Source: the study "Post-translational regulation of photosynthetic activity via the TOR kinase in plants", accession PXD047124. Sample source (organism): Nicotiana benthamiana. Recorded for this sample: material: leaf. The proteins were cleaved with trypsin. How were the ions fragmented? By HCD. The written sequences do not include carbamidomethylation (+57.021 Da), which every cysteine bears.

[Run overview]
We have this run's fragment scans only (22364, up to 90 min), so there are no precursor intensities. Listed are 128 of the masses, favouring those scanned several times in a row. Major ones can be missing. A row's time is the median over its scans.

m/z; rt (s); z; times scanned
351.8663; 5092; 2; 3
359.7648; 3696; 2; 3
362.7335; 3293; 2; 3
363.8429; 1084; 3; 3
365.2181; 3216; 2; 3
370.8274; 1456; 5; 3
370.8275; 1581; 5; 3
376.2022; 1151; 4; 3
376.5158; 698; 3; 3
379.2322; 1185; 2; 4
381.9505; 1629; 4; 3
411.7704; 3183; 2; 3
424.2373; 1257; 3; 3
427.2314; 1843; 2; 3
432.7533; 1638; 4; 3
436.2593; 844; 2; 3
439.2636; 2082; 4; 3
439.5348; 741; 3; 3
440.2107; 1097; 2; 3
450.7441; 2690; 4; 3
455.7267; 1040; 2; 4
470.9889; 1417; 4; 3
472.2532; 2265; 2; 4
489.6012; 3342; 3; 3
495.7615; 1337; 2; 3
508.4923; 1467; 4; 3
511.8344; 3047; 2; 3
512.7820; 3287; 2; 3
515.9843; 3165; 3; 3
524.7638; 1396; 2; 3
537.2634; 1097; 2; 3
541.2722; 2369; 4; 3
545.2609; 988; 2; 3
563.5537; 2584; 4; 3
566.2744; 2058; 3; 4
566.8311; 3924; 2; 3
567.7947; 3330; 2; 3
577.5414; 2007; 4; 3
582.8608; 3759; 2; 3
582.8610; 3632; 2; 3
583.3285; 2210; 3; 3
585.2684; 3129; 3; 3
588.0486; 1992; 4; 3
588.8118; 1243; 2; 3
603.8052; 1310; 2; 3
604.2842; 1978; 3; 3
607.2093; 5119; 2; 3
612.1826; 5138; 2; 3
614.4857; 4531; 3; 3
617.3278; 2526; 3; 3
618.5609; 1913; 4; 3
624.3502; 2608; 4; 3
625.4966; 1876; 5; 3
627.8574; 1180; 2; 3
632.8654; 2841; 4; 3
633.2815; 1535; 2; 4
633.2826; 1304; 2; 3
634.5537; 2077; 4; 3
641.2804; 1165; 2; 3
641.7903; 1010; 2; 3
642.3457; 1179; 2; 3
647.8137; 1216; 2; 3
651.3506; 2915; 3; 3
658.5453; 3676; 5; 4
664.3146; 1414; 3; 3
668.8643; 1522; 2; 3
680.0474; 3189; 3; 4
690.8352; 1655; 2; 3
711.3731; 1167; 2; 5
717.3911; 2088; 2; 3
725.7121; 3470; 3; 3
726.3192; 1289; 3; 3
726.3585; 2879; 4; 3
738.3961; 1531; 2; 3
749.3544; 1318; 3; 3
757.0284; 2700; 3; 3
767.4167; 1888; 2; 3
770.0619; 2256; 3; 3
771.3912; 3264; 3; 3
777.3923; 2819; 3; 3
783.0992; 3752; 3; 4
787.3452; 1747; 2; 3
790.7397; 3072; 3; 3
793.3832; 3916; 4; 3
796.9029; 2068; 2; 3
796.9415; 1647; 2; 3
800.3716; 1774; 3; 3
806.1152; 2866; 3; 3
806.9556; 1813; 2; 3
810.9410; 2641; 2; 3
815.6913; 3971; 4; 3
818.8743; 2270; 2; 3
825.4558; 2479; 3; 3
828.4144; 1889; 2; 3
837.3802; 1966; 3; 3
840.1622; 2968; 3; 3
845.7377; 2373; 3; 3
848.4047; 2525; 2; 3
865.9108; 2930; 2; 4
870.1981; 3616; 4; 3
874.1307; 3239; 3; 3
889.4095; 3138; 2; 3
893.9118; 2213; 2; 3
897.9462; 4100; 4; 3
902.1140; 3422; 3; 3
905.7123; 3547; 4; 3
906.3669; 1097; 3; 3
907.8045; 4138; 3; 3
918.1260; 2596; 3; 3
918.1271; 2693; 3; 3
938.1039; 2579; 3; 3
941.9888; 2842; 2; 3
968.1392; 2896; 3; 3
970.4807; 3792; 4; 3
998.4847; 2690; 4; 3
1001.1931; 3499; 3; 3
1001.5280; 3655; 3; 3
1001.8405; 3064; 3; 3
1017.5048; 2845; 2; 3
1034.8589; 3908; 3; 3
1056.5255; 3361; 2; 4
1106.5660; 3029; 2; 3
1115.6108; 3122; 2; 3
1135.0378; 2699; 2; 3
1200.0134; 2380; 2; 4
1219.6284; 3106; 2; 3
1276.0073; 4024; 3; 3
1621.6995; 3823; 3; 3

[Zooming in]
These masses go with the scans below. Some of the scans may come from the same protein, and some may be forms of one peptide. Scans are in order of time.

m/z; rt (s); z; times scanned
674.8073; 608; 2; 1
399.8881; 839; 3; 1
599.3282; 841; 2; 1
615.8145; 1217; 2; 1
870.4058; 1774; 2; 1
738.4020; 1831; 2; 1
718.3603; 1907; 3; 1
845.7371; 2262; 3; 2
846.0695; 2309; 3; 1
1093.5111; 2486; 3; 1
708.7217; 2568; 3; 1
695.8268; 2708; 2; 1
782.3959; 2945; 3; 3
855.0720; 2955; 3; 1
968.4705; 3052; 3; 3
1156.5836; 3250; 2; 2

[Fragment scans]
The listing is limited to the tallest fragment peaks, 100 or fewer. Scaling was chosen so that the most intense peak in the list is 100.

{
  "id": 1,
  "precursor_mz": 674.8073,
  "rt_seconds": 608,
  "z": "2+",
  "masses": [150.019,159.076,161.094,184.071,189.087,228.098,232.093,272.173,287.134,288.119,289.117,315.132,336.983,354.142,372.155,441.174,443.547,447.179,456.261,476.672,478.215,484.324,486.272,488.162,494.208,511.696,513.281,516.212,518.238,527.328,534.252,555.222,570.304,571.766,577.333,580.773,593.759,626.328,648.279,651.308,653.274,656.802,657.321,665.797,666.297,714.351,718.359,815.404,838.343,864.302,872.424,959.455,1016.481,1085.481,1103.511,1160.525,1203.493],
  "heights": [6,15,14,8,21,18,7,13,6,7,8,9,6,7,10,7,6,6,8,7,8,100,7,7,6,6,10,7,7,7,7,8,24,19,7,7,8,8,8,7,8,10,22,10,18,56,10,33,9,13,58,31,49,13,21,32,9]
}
Best match: TSGSGSGTGSGGPSPR
Probability: 0.99
Other candidates: -
Protein: ALY protein (aly, Q68VB6, Nicotiana benthamiana)
Peak labels: {"GT internal": 159.076, "a2": 161.094, "b2": 189.087, "b3-18": 228.098, "SGS internal": 232.093, "y2": 272.173, "SGSG internal": 289.117, "b4-18": 315.132, "b5-18": 372.155, "y4": 456.261, "y5": 513.281, "b7-18": 516.212, "y6": 570.304, "y14-18^2": 571.766, "y14^2": 580.773, "y7": 657.321, "parent-18^2": 665.797, "parent-17^2": 666.297, "y8": 714.351, "y9": 815.404, "y10": 872.424, "y11": 959.455, "y12": 1016.481, "y13-18": 1085.481, "y13": 1103.511, "y14": 1160.525}

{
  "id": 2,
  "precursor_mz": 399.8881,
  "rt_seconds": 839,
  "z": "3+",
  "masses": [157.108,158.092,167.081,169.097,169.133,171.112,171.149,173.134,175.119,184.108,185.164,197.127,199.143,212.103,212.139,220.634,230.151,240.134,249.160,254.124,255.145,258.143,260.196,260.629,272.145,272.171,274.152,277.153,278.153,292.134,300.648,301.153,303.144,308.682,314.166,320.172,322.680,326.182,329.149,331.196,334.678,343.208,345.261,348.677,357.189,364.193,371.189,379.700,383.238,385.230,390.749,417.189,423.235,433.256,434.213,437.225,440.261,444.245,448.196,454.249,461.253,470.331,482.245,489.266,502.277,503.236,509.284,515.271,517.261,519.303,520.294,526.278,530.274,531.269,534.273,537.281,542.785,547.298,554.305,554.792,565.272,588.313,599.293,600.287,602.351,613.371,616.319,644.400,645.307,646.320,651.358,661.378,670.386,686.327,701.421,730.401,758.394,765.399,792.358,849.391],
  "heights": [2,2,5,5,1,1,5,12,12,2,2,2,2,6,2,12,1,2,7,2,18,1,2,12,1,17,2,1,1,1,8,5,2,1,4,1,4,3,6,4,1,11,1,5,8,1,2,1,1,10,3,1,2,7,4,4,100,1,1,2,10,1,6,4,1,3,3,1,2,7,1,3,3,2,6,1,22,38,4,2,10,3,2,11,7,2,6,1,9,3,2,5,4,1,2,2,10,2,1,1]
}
Best match: LYRNPNPAPR
Probability: 0.99
Other candidates: -
Protein: ALY protein (aly, Q68VB6, Nicotiana benthamiana)
Peak labels: {"y1-18": 157.108, "y1-17": 158.092, "PA internal": 169.097, "y1": 175.119, "NP-28 internal": 184.108, "NP internal": 212.103, "y4^2": 220.634, "a2": 249.160, "y2-17": 255.145, "y2": 272.171, "b4^2": 274.152, "b2": 277.153, "b5-17^2": 314.166, "YR internal": 320.172, "b5^2": 322.680, "y6^2": 326.182, "y3": 343.208, "b6-17^2": 371.189, "b6^2": 379.700, "y4-17": 423.235, "b3": 433.256, "YRN internal": 434.213, "y4": 440.261, "y8^2": 461.253, "RNPN internal": 482.245, "a4": 519.303, "b4-17": 530.274, "YRNP internal": 531.269, "y9-17^2": 534.273, "y5-17": 537.281, "y9^2": 542.785, "b4": 547.298, "y5": 554.305, "y6": 651.358, "a6": 730.401, "b6": 758.394, "y7": 765.399}

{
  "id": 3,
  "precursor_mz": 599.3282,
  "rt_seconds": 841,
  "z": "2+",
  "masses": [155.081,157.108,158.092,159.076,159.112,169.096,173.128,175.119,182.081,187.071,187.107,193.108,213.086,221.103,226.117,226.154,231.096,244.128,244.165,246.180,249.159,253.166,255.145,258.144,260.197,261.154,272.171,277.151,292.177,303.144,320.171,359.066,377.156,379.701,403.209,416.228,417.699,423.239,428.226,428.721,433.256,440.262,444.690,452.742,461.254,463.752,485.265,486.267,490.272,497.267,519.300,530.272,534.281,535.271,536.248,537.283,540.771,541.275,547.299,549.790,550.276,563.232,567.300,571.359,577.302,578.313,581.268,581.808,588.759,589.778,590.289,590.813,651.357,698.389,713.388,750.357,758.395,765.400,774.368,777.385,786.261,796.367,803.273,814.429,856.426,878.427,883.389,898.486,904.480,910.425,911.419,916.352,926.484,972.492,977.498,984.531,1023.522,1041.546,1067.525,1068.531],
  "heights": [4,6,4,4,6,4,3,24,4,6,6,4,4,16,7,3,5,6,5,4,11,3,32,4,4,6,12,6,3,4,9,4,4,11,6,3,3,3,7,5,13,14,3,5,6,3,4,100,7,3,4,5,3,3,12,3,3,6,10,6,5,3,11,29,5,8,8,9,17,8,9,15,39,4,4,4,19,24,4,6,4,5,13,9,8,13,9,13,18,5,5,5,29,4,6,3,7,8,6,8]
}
The same neutral mass as scan 2, in a different charge state and at about the same time. Shared peaks include scan 2's b6, b6^2, y1, y2, y4, y6, y7 and y8^2.
Best match: LYRNPNPAPR
Probability: 0.99
Other candidates: -
Protein: ALY protein (aly, Q68VB6, Nicotiana benthamiana)
Peak labels: {"y1-18": 157.108, "y1-17": 158.092, "y1": 175.119, "a2": 249.159, "y2-17": 255.145, "y2": 272.171, "b2": 277.151, "b6^2": 379.701, "b3-17": 416.228, "y4-17": 423.239, "b7^2": 428.226, "b3": 433.256, "y4": 440.262, "y8-17^2": 452.742, "y8^2": 461.254, "a4": 519.300, "b4-17": 530.272, "y5-17": 537.283, "b4": 547.299, "parent-17^2": 590.813, "y6": 651.357, "b6": 758.395, "y7": 765.400, "a8": 898.486, "y8-17": 904.480, "b8": 926.484}

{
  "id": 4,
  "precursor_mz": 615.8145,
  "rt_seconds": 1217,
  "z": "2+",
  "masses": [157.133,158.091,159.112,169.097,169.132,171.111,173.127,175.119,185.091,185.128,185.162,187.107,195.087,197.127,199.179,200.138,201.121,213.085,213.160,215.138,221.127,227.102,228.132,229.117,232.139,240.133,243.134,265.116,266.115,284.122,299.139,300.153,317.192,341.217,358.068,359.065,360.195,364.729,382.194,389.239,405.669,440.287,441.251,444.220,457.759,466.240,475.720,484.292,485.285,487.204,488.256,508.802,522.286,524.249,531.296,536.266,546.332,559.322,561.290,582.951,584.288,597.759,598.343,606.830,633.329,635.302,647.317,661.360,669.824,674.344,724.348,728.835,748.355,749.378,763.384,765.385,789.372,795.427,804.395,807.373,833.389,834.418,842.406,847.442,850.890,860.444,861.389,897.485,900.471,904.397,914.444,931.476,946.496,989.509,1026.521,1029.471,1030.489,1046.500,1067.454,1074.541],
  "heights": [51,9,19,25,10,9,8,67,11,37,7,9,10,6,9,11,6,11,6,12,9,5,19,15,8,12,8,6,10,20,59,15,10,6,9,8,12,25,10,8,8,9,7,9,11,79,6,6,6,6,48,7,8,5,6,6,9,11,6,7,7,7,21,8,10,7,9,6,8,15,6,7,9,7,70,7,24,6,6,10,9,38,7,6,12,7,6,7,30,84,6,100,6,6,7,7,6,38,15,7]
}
Best match: ALDPAFQGAGQR
Probability: 0.99
Other candidates: -
Protein: Villin-3-like (LOC104245759, A0A1U7YCN8, Nicotiana sylvestris)
Peak labels: {"a2": 157.133, "y1-17": 158.091, "y1": 175.119, "b2": 185.128, "DPA internal": 284.122, "b3": 300.153, "y3": 360.195, "y7^2": 382.194, "PAFQ internal": 444.220, "y9^2": 466.240, "y5": 488.256, "y7": 763.384, "y8": 834.418, "y9-17": 914.444, "y9": 931.476, "y10-17": 1029.471, "y10": 1046.500}

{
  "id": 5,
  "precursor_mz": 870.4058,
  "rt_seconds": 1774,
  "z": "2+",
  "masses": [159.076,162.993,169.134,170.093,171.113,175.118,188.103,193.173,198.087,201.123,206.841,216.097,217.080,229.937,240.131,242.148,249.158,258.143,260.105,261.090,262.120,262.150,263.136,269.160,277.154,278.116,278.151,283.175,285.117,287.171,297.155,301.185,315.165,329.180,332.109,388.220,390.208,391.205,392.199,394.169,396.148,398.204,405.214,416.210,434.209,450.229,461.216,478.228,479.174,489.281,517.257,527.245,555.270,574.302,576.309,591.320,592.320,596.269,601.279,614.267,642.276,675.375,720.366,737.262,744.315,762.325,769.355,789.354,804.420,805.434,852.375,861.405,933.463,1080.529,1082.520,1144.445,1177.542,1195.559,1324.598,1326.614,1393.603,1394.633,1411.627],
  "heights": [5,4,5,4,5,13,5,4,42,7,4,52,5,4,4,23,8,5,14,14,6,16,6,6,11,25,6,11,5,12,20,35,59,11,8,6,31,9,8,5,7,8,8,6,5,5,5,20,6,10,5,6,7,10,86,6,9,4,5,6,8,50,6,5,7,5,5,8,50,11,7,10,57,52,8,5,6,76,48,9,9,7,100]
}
Best match: GTGLSEDFEEVSVQSR
Probability: 0.99
Other candidates: -
Protein: Photosystem II stability/assembly factor (LOC104218441, A0A1U7VZ06, Nicotiana sylvestris)
Peak labels: {"b2": 159.076, "GL internal": 171.113, "y1": 175.118, "a3": 188.103, "b3-18": 198.087, "LS internal": 201.123, "b3": 216.097, "SE internal": 217.080, "GLS-18 internal": 240.131, "GLS internal": 258.143, "y2": 262.150, "SVQ-18 internal": 297.155, "a4": 301.185, "SVQ internal": 315.165, "b4": 329.180, "SED internal": 332.109, "a5": 388.220, "y3": 390.208, "b5-18": 398.204, "b5": 416.210, "SEDF internal": 479.174, "y4": 489.281, "b6-18": 527.245, "y5": 576.309, "b7-18": 642.276, "y6": 675.375, "y7": 804.420, "parent-18^2": 861.405, "y8": 933.463, "y9": 1080.529, "y10-18": 1177.542, "y10": 1195.559, "y11": 1324.598, "y12": 1411.627}

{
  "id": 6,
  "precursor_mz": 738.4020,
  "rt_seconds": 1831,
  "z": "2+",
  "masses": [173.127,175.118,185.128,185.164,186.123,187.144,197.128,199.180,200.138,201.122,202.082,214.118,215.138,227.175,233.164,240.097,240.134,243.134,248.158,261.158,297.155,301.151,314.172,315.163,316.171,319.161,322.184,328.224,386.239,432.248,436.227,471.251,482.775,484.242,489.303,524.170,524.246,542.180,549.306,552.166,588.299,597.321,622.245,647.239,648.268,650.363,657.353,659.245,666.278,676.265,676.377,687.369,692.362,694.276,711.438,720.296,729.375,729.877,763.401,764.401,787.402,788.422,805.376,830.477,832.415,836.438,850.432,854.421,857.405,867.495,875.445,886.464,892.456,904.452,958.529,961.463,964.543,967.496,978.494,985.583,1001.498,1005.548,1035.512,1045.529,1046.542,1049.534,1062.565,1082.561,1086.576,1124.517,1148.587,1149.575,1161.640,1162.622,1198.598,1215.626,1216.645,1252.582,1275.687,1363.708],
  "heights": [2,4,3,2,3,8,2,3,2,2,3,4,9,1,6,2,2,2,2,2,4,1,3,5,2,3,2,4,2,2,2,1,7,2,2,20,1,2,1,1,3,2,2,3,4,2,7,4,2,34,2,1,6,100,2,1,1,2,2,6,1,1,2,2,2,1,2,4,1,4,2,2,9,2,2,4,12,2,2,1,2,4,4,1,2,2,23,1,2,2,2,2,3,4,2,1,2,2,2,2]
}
Best match: ISNVGLQNTLNFR
Probability: 0.99
Other candidates: -
Protein: L-ascorbate oxidase homolog (LOC104211550, A0A1U7V9I0, Nicotiana sylvestris)
Peak labels: {"a2": 173.127, "y1": 175.118, "b2": 201.122, "b3-18": 297.155, "b3": 315.163, "y2": 322.184, "y3": 436.227, "b5": 471.251, "y4": 549.306, "y5": 650.363, "parent-17^2": 729.877, "y6": 764.401, "y7-17": 875.445, "y7": 892.456, "y8": 1005.548, "y9-17": 1045.529, "y9-17+i": 1046.542, "y9": 1062.565, "y10": 1161.640, "y11": 1275.687}

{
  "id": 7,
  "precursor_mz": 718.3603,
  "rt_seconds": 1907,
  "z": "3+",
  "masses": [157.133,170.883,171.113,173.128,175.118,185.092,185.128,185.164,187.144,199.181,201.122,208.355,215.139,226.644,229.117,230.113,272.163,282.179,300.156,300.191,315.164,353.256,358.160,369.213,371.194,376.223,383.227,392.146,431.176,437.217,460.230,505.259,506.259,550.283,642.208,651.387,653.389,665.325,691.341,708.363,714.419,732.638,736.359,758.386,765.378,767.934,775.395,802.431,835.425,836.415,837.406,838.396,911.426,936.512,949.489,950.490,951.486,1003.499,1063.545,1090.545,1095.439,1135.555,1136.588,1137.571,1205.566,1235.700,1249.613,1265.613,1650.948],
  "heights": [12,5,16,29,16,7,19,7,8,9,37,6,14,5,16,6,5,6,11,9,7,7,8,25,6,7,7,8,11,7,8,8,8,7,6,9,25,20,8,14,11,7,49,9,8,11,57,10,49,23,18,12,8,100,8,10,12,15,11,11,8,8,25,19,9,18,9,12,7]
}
Best match: unknown

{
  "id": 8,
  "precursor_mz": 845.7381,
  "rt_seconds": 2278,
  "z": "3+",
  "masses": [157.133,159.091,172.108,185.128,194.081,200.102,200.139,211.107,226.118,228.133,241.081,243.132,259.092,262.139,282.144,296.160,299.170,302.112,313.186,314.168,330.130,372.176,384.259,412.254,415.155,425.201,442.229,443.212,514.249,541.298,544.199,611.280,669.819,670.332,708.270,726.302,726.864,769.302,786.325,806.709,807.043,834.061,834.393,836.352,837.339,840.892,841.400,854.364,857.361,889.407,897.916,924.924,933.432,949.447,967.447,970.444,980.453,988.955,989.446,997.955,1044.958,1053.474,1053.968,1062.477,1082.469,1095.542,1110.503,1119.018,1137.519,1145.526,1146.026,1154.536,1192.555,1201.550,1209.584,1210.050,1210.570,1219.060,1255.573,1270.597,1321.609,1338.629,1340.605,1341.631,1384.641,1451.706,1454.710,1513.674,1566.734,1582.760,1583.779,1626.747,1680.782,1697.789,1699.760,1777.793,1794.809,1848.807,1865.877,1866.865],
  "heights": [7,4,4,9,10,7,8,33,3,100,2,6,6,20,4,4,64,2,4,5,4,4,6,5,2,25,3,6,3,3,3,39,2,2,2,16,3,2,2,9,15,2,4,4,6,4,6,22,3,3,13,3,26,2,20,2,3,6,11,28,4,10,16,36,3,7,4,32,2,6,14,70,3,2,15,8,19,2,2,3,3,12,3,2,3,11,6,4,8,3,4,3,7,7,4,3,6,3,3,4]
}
Best match: VQALEEANNDLENKIQDWYDK
Probability: 0.99
Other candidates: -
Protein: Keratin, type I cytoskeletal 9 (KRT9, P35527, Homo sapiens) (or a close relative), a common contaminant
Peak labels: {"AL-28 internal": 157.133, "W immonium": 159.091, "QA-28 internal": 172.108, "AL internal": 185.128, "QA internal": 200.102, "a2": 200.139, "b2-17": 211.107, "b2": 228.133, "EE-18 internal": 241.081, "LE internal": 243.132, "EE internal": 259.092, "y2": 262.139, "b3-17": 282.144, "ALE-18 internal": 296.160, "b3": 299.170, "DW internal": 302.112, "QAL internal": 313.186, "ALE internal": 314.168, "EEA internal": 330.130, "LEE internal": 372.176, "a4": 384.259, "b4": 412.254, "ANND internal": 415.155, "y3": 425.201, "QALE internal": 442.229, "ALEE internal": 443.212, "b5": 541.298, "y4": 611.280, "y10^2": 669.819, "b6": 670.332, "y5": 726.302, "y6-18": 836.352, "y6-17": 837.339, "y13^2": 840.892, "y13^2+i": 841.400, "y6": 854.364, "y14-17^2": 889.407, "y14^2": 897.916, "y15-17^2": 924.924, "y15^2": 933.432, "y7": 967.447, "y16-18^2": 988.955, "y16-17^2": 989.446, "y16^2": 997.955, "y17-18^2": 1053.474, "y17-17^2": 1053.968, "y17^2": 1062.477, "y8": 1095.542, "y18-17^2": 1110.503, "y18^2": 1119.018, "y19-18^2": 1145.526, "y19-17^2": 1146.026, "y19^2": 1154.536, "y9-17": 1192.555, "y9": 1209.584, "y20-17^2": 1210.050, "y10-17": 1321.609, "y10": 1338.629, "y11": 1451.706, "y12": 1566.734, "y13": 1680.782, "y14-17": 1777.793, "y14": 1794.809}

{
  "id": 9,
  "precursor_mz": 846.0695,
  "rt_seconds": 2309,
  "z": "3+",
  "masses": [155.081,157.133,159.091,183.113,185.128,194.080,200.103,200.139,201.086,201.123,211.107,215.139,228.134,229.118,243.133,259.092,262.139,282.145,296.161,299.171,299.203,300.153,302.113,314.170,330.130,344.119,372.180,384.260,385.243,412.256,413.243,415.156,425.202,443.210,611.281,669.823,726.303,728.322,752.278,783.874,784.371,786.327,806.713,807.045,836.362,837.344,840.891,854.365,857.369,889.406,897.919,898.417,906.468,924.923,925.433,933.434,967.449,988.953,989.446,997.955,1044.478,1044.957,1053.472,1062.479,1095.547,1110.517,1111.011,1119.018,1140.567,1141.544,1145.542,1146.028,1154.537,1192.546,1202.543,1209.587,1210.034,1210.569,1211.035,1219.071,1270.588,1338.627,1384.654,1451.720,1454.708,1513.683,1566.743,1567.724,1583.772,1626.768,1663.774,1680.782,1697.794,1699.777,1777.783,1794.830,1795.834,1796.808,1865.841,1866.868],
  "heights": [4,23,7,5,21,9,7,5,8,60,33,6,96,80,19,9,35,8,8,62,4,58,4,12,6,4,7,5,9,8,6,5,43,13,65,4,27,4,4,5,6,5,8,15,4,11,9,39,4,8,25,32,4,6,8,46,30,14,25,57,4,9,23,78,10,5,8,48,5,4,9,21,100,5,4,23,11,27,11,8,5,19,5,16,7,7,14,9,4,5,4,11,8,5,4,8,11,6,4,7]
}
Best match: VQALEEANNDLENKIQDWYDK picked at isotope +1
Probability: 0.90
Other candidates: -
Protein: Keratin, type I cytoskeletal 9 (KRT9, P35527, Homo sapiens) (or a close relative), a common contaminant
Peak labels: {"AL-28 internal": 157.133, "W immonium": 159.091, "AL internal": 185.128, "QA internal": 200.103, "a2": 200.139, "EA internal": 201.086, "DL-28 internal": 201.123, "b2-17": 211.107, "LE-28 internal": 215.139, "b2": 228.134, "DL internal": 229.118, "LE internal": 243.133, "EE internal": 259.092, "y2": 262.139, "b3-17": 282.145, "ALE-18 internal": 296.161, "b3": 299.171, "DW internal": 302.113, "ALE internal": 314.170, "EEA internal": 330.130, "NND internal": 344.119, "a4": 384.260, "b4": 412.256, "ANND internal": 415.156, "y3": 425.202, "ALEE internal": 443.210, "y4": 611.281, "y10^2": 669.823, "y5": 726.303, "y12^2": 783.874, "y12^2+i": 784.371, "y6-18": 836.362, "y6-17": 837.344, "y13^2": 840.891, "y6": 854.365, "y14-17^2": 889.406, "y14^2": 897.919, "y14^2+i": 898.417, "y15-17^2": 924.923, "y15^2": 933.434, "y7": 967.449, "y16-18^2": 988.953, "y16-17^2": 989.446, "y16^2": 997.955, "y17-18^2": 1053.472, "y17^2": 1062.479, "y8": 1095.547, "y18^2": 1119.018, "y19-18^2": 1145.542, "y19-17^2": 1146.028, "y19^2": 1154.537, "y9": 1209.587, "y10": 1338.627, "y11": 1451.720, "y12": 1566.743, "y13": 1680.782, "y14": 1794.830, "y14+i": 1795.834}

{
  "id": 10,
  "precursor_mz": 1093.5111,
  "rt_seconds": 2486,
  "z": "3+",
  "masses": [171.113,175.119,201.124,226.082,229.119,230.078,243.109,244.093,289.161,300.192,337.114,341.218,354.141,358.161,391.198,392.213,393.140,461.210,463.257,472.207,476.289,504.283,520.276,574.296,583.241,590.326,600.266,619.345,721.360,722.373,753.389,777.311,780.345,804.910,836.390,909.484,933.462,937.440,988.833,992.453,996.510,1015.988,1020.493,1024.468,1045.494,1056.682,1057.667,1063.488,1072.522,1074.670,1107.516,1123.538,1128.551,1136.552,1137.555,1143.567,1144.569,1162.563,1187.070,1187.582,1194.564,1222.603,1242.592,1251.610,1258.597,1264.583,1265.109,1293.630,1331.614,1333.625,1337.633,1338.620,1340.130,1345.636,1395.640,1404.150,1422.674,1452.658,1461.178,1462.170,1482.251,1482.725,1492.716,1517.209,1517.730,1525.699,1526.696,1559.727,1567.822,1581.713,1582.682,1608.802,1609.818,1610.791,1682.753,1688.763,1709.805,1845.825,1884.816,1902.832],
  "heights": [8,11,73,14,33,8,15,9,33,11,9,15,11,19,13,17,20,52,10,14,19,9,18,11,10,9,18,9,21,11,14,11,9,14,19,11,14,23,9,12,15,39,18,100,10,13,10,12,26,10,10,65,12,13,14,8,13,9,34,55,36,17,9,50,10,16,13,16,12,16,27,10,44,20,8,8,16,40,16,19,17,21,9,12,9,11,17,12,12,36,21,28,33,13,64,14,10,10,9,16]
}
Best match: DIENQYE(me)TQITQIEHEVSSSGQEVQSSAK
Probability: 0.85
Other candidates: none of these - 0.15
Protein: Keratin, type I cytoskeletal 9 (KRT9, P35527, Homo sapiens) (or a close relative), a common contaminant
Peak labels: {"a2": 201.124, "b2": 229.119, "b3": 358.161, "y4": 392.213, "b4": 472.207, "y5": 520.276, "b5-17": 583.241, "b5": 600.266, "y6": 619.345, "y16-17^2": 836.390, "y9": 933.462, "y19^2": 1015.988, "y10": 1020.493, "y20^2": 1072.522, "y11": 1107.516, "y21^2": 1136.552, "y22^2": 1187.070, "y22^2+i": 1187.582, "y12": 1194.564, "y23^2": 1258.597, "y13": 1293.630, "b11-18": 1331.614, "y24^2": 1340.130, "y25-17^2": 1395.640, "y25^2": 1404.150, "y14": 1422.674, "y26-17^2": 1452.658, "y26^2": 1461.178, "y27-17^2": 1517.209, "y27^2": 1525.699, "y15": 1559.727, "y16": 1688.763}

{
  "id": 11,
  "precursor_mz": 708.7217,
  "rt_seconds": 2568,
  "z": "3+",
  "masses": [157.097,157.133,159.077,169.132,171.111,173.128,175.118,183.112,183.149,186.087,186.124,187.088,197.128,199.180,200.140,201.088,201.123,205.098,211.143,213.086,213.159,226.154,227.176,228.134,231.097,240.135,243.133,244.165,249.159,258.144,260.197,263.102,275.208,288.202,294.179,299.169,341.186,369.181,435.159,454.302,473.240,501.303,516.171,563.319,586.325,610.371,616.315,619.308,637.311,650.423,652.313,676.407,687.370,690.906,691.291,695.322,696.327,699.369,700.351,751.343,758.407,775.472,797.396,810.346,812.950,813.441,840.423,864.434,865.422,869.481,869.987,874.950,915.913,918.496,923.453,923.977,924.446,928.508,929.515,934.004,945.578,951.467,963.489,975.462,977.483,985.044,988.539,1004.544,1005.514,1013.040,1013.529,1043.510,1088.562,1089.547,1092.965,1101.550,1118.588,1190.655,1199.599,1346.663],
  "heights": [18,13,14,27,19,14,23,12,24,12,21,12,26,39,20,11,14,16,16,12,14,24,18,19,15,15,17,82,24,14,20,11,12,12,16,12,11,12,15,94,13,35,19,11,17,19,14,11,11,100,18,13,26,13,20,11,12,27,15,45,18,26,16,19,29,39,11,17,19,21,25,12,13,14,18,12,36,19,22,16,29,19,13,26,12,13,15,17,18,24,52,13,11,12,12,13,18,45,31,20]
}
Best match: VGTEIWRIEDFQPVPLPK
Probability: 0.99
Other candidates: -
Protein: Villin-3-like (LOC104245759, A0A1U7YCN8, Nicotiana sylvestris)
Peak labels: {"b2": 157.097, "y2-18": 226.154, "b3-18": 240.135, "y2": 244.165, "b3": 258.144, "PVP internal": 294.179, "y4": 454.302, "y6": 650.423, "y13^2": 812.950, "y14^2": 869.481, "y14^2+i": 869.987, "y15^2": 934.004, "y17^2": 1013.040, "b10": 1199.599, "b11": 1346.663}

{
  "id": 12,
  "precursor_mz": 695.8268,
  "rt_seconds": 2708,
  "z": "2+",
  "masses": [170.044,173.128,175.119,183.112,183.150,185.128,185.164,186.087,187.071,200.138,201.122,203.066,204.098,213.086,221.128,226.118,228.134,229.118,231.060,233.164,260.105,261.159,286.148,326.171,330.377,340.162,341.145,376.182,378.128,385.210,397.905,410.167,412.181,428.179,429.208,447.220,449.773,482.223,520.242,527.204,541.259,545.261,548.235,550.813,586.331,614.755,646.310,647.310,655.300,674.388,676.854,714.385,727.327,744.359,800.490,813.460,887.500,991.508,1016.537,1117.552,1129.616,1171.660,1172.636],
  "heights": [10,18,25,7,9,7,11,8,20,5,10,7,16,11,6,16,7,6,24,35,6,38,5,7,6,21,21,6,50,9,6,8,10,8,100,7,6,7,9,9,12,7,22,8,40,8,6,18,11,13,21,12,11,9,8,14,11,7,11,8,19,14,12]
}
Best match: DDFLGVISDPGANA
Probability: 0.90
Other candidates: -
Protein: DNA-directed RNA polymerase subunit (LOC104232520, A0A1U7WZN0, Nicotiana sylvestris)
Peak labels: {"y2-18": 186.087, "y2-17": 187.071, "a2": 203.066, "y2": 204.098, "PGA internal": 226.118, "b2": 231.060, "PGAN internal": 340.162, "DPGA internal": 341.145, "b3": 378.128, "y5-17": 412.181, "y5": 429.208, "a5": 520.242, "y6-17": 527.204, "b5": 548.235, "b6": 647.310, "y8-17": 727.327, "y8": 744.359}

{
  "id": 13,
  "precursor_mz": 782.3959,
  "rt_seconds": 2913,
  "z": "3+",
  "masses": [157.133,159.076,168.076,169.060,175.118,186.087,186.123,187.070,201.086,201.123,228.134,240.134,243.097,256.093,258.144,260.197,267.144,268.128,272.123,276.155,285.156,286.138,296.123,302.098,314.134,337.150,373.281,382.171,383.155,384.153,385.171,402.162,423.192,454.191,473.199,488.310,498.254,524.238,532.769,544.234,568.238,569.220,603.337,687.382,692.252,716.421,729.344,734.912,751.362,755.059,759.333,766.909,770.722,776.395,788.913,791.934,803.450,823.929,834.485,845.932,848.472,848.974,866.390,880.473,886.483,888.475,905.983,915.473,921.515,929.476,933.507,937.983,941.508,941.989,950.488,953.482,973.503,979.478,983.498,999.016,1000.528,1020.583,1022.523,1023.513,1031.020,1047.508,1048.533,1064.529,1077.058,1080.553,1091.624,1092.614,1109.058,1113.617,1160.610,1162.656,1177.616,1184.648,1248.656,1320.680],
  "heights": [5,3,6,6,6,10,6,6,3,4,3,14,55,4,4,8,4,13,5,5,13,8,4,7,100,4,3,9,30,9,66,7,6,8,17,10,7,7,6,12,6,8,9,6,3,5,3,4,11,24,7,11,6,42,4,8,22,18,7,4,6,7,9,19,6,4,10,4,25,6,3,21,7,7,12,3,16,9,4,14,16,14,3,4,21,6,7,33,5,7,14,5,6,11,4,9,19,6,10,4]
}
Best match: QGVDADINGLRQVLDNLTM(ox)EK
Probability: 0.99
Other candidates: -
Protein: Keratin, type I cytoskeletal 9 (KRT9, P35527, Homo sapiens) (or a close relative), a common contaminant
Peak labels: {"b2-18": 168.076, "b2-17": 169.060, "b2": 186.087, "y2-18": 258.144, "b3-18": 267.144, "b3-17": 268.128, "GVD internal": 272.123, "y2": 276.155, "b3": 285.156, "VDA internal": 286.138, "DAD internal": 302.098, "b4-18": 382.171, "b4-17": 383.155, "y3": 423.192, "b5-17": 454.191, "y4": 524.238, "b6-18": 568.238, "b6-17": 569.220, "y13-64^2": 734.912, "y6": 751.362, "y13^2": 766.909, "parent-18^3": 776.395, "b15-18^2": 788.913, "y14-64^2": 791.934, "y14^2": 823.929, "b16-18^2": 845.932, "y15-64^2": 848.472, "y15-64^2+i": 848.974, "y7": 866.390, "y15^2": 880.473, "y16-64^2": 905.983, "y8-64": 915.473, "y16-17^2": 929.476, "y16^2": 937.983, "y17-64^2": 941.508, "b18-17^2": 953.482, "y17^2": 973.503, "y8": 979.478, "y18-64^2": 999.016, "y18^2": 1031.020, "y20-64^2": 1077.058, "y19^2": 1080.553, "y20^2": 1109.058}

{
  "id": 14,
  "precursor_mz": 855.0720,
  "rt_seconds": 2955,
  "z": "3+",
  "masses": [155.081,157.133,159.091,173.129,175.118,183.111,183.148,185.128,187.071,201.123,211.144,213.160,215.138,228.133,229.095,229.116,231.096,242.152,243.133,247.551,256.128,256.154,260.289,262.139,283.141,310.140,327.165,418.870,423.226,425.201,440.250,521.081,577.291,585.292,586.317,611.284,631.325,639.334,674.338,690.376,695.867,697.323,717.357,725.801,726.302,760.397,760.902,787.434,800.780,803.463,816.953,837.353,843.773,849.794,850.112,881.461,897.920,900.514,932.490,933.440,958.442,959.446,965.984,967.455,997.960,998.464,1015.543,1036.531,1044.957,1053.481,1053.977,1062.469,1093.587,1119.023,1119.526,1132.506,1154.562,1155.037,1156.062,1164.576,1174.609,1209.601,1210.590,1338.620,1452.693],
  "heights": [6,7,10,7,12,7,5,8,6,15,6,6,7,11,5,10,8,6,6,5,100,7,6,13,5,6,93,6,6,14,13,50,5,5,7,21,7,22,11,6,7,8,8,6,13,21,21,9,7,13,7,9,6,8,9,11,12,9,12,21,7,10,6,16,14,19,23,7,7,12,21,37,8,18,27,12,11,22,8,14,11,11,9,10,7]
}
Against scan 8, this peptide measures about 28.00 Da heavier. Recurring here: scan 8's y9, y10, y14^2, y15^2, y16^2, y17^2, y18^2 and y19^2. Moved by the same mass: that scan's b2 to 256.128, b3 to 327.165, b4 to 440.250.
Best match: (fo)-VQALEEANNDLENKIQDWYDK
Probability: 0.85
Other candidates: none of these - 0.15
Protein: Keratin, type I cytoskeletal 9 (KRT9, P35527, Homo sapiens) (or a close relative), a common contaminant
Peak labels: {"AL-28 internal": 157.133, "W immonium": 159.091, "AL internal": 185.128, "DL-28 internal": 201.123, "LE-28 internal": 215.138, "a2": 228.133, "NN internal": 229.095, "DL internal": 229.116, "IQ internal": 242.152, "LE internal": 243.133, "b2": 256.128, "y2": 262.139, "b3-17": 310.140, "b3": 327.165, "b4-17": 423.226, "y3": 425.201, "b4": 440.250, "y4": 611.284, "y11-18^2": 717.357, "y5": 726.302, "y6-17": 837.353, "y14^2": 897.920, "y15^2": 933.440, "y7": 967.455, "y16^2": 997.960, "y16^2+i": 998.464, "y17-18^2": 1053.481, "y17-17^2": 1053.977, "y17^2": 1062.469, "y18^2": 1119.023, "y18^2+i": 1119.526, "y19^2": 1154.562, "y9": 1209.601, "y10": 1338.620}

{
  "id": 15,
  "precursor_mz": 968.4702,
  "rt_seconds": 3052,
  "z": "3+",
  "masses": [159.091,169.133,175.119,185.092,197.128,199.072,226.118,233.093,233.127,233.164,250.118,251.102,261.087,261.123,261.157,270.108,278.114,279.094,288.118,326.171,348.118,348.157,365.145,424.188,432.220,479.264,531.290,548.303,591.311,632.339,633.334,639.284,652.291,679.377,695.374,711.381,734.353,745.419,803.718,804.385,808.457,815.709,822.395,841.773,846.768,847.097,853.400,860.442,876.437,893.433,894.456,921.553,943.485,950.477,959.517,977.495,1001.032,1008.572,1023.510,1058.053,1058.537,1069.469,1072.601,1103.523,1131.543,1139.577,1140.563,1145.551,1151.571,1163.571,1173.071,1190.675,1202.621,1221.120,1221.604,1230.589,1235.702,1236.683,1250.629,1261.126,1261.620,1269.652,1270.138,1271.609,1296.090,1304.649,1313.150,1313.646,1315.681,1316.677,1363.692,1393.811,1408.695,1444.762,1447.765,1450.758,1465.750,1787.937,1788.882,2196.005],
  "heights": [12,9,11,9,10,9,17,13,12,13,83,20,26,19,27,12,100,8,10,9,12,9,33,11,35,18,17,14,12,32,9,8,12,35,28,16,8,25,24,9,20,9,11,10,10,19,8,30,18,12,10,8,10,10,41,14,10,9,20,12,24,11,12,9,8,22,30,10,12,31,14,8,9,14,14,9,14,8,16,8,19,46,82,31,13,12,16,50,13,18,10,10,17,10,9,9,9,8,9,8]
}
Best match: NYSPYYNTIDDLKDQ(deam)IVDLTVGNNK
Probability: 0.75
Other candidates: NYSPYYN(deam)TIDDLKDQIVDLTVGNNK - 0.15; NYSPYYNTIDDLKDQIVDLTVGNNK picked at isotope +1 - 0.05
Protein: Keratin, type I cytoskeletal 9 (KRT9, P35527, Homo sapiens) (or a close relative), a common contaminant
Peak labels, taking the likeliest candidate: {"SP internal": 185.092, "YS-18 internal": 233.093, "PY-28 internal": 233.127, "a2": 250.118, "YS internal": 251.102, "b2-17": 261.087, "PY internal": 261.123, "y2": 261.157, "b2": 278.114, "b3-17": 348.118, "YSP internal": 348.157, "b3": 365.145, "PYY internal": 424.188, "y4": 432.220, "y5": 531.290, "y6": 632.339, "y7": 745.419, "y8": 860.442, "y16^2": 894.456, "y9": 959.517, "y19^2": 1058.537, "y10": 1072.601, "y21^2": 1221.604, "y22-18^2": 1261.126, "y22-17^2": 1261.620, "y22^2": 1270.138, "y23-18^2": 1304.649, "y23^2": 1313.646, "y12": 1316.677, "y13": 1444.762}

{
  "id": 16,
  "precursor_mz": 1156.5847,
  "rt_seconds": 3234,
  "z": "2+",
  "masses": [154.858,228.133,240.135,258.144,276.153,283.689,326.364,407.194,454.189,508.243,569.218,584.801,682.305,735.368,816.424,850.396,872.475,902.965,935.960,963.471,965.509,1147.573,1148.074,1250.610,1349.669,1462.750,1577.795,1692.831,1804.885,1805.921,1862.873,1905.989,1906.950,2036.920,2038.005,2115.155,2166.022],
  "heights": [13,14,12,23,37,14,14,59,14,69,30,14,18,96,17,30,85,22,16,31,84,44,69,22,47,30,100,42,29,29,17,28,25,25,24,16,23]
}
Best match: (pyro)-QGVDADINGLRQVLDNLTMEK
Probability: 0.99
Other candidates: -
Protein: Keratin, type I cytoskeletal 9 (KRT9, P35527, Homo sapiens) (or a close relative), a common contaminant
Peak labels: {"IN internal": 228.133, "a3": 240.135, "y2-18": 258.144, "y2": 276.153, "y3": 407.194, "b5": 454.189, "y4": 508.243, "b6": 569.218, "b7": 682.305, "y6": 735.368, "y7": 850.396, "y15^2": 872.475, "b17^2": 902.965, "y8": 963.471, "y17^2": 965.509, "parent-18^2": 1147.573, "parent-17^2": 1148.074, "b12": 1250.610, "b13": 1349.669, "b14": 1462.750, "b15": 1577.795, "b17": 1804.885, "b18": 1905.989, "b20": 2166.022}

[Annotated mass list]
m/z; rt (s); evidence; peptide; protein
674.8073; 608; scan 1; TSGSGSGTGSGGPSPR; aly
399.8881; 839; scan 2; LYRNPNPAPR; aly
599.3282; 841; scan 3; LYRNPNPAPR; aly
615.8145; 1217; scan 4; ALDPAFQGAGQR; Villin-3-like (A0A1U7YCN8)
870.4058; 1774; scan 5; GTGLSEDFEEVSVQSR; Photosystem II stability/assembly factor (A0A1U7VZ06)
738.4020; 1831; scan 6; ISNVGLQNTLNFR; L-ascorbate oxidase homolog (A0A1U7V9I0)
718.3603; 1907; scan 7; not assigned; -
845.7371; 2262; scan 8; VQALEEANNDLENKIQDWYDK; KRT9 of Homo sapiens (or a close relative), a contaminant
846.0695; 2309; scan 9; VQALEEANNDLENKIQDWYDK picked at isotope +1; KRT9 of Homo sapiens (or a close relative), a contaminant
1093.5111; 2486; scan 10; DIENQYE(me)TQITQIEHEVSSSGQEVQSSAK; KRT9 of Homo sapiens (or a close relative), a contaminant
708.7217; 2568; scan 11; VGTEIWRIEDFQPVPLPK; Villin-3-like (A0A1U7YCN8)
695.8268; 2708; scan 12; DDFLGVISDPGANA; DNA-directed RNA polymerase subunit (A0A1U7WZN0)
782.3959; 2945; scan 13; QGVDADINGLRQVLDNLTM(ox)EK; KRT9 of Homo sapiens (or a close relative), a contaminant
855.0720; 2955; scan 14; (fo)-VQALEEANNDLENKIQDWYDK; KRT9 of Homo sapiens (or a close relative), a contaminant
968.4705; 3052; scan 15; NYSPYYNTIDDLKDQ(deam)IVDLTVGNNK (modification uncertain); KRT9 of Homo sapiens (or a close relative), a contaminant
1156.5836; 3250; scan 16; (pyro)-QGVDADINGLRQVLDNLTMEK; KRT9 of Homo sapiens (or a close relative), a contaminant

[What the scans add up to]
- Scans 1, 2 and 3: 2 peptides of ALY protein (aly, Q68VB6, Nicotiana benthamiana). These scans cover residues 27-42 and 187-196 of its 249 residues.
- Scans 4 and 11: 2 peptides of Villin-3-like (LOC104245759, A0A1U7YCN8, Nicotiana sylvestris). These scans cover residues 7-36 of its 950 residues.
- Scans 8, 9, 10, 13, 14, 15 and 16: 4 peptides of Keratin, type I cytoskeletal 9 (KRT9, P35527, Homo sapiens), a common contaminant. These scans cover residues 171-191, 200-224, 251-271 and 340-368 of its 623 residues.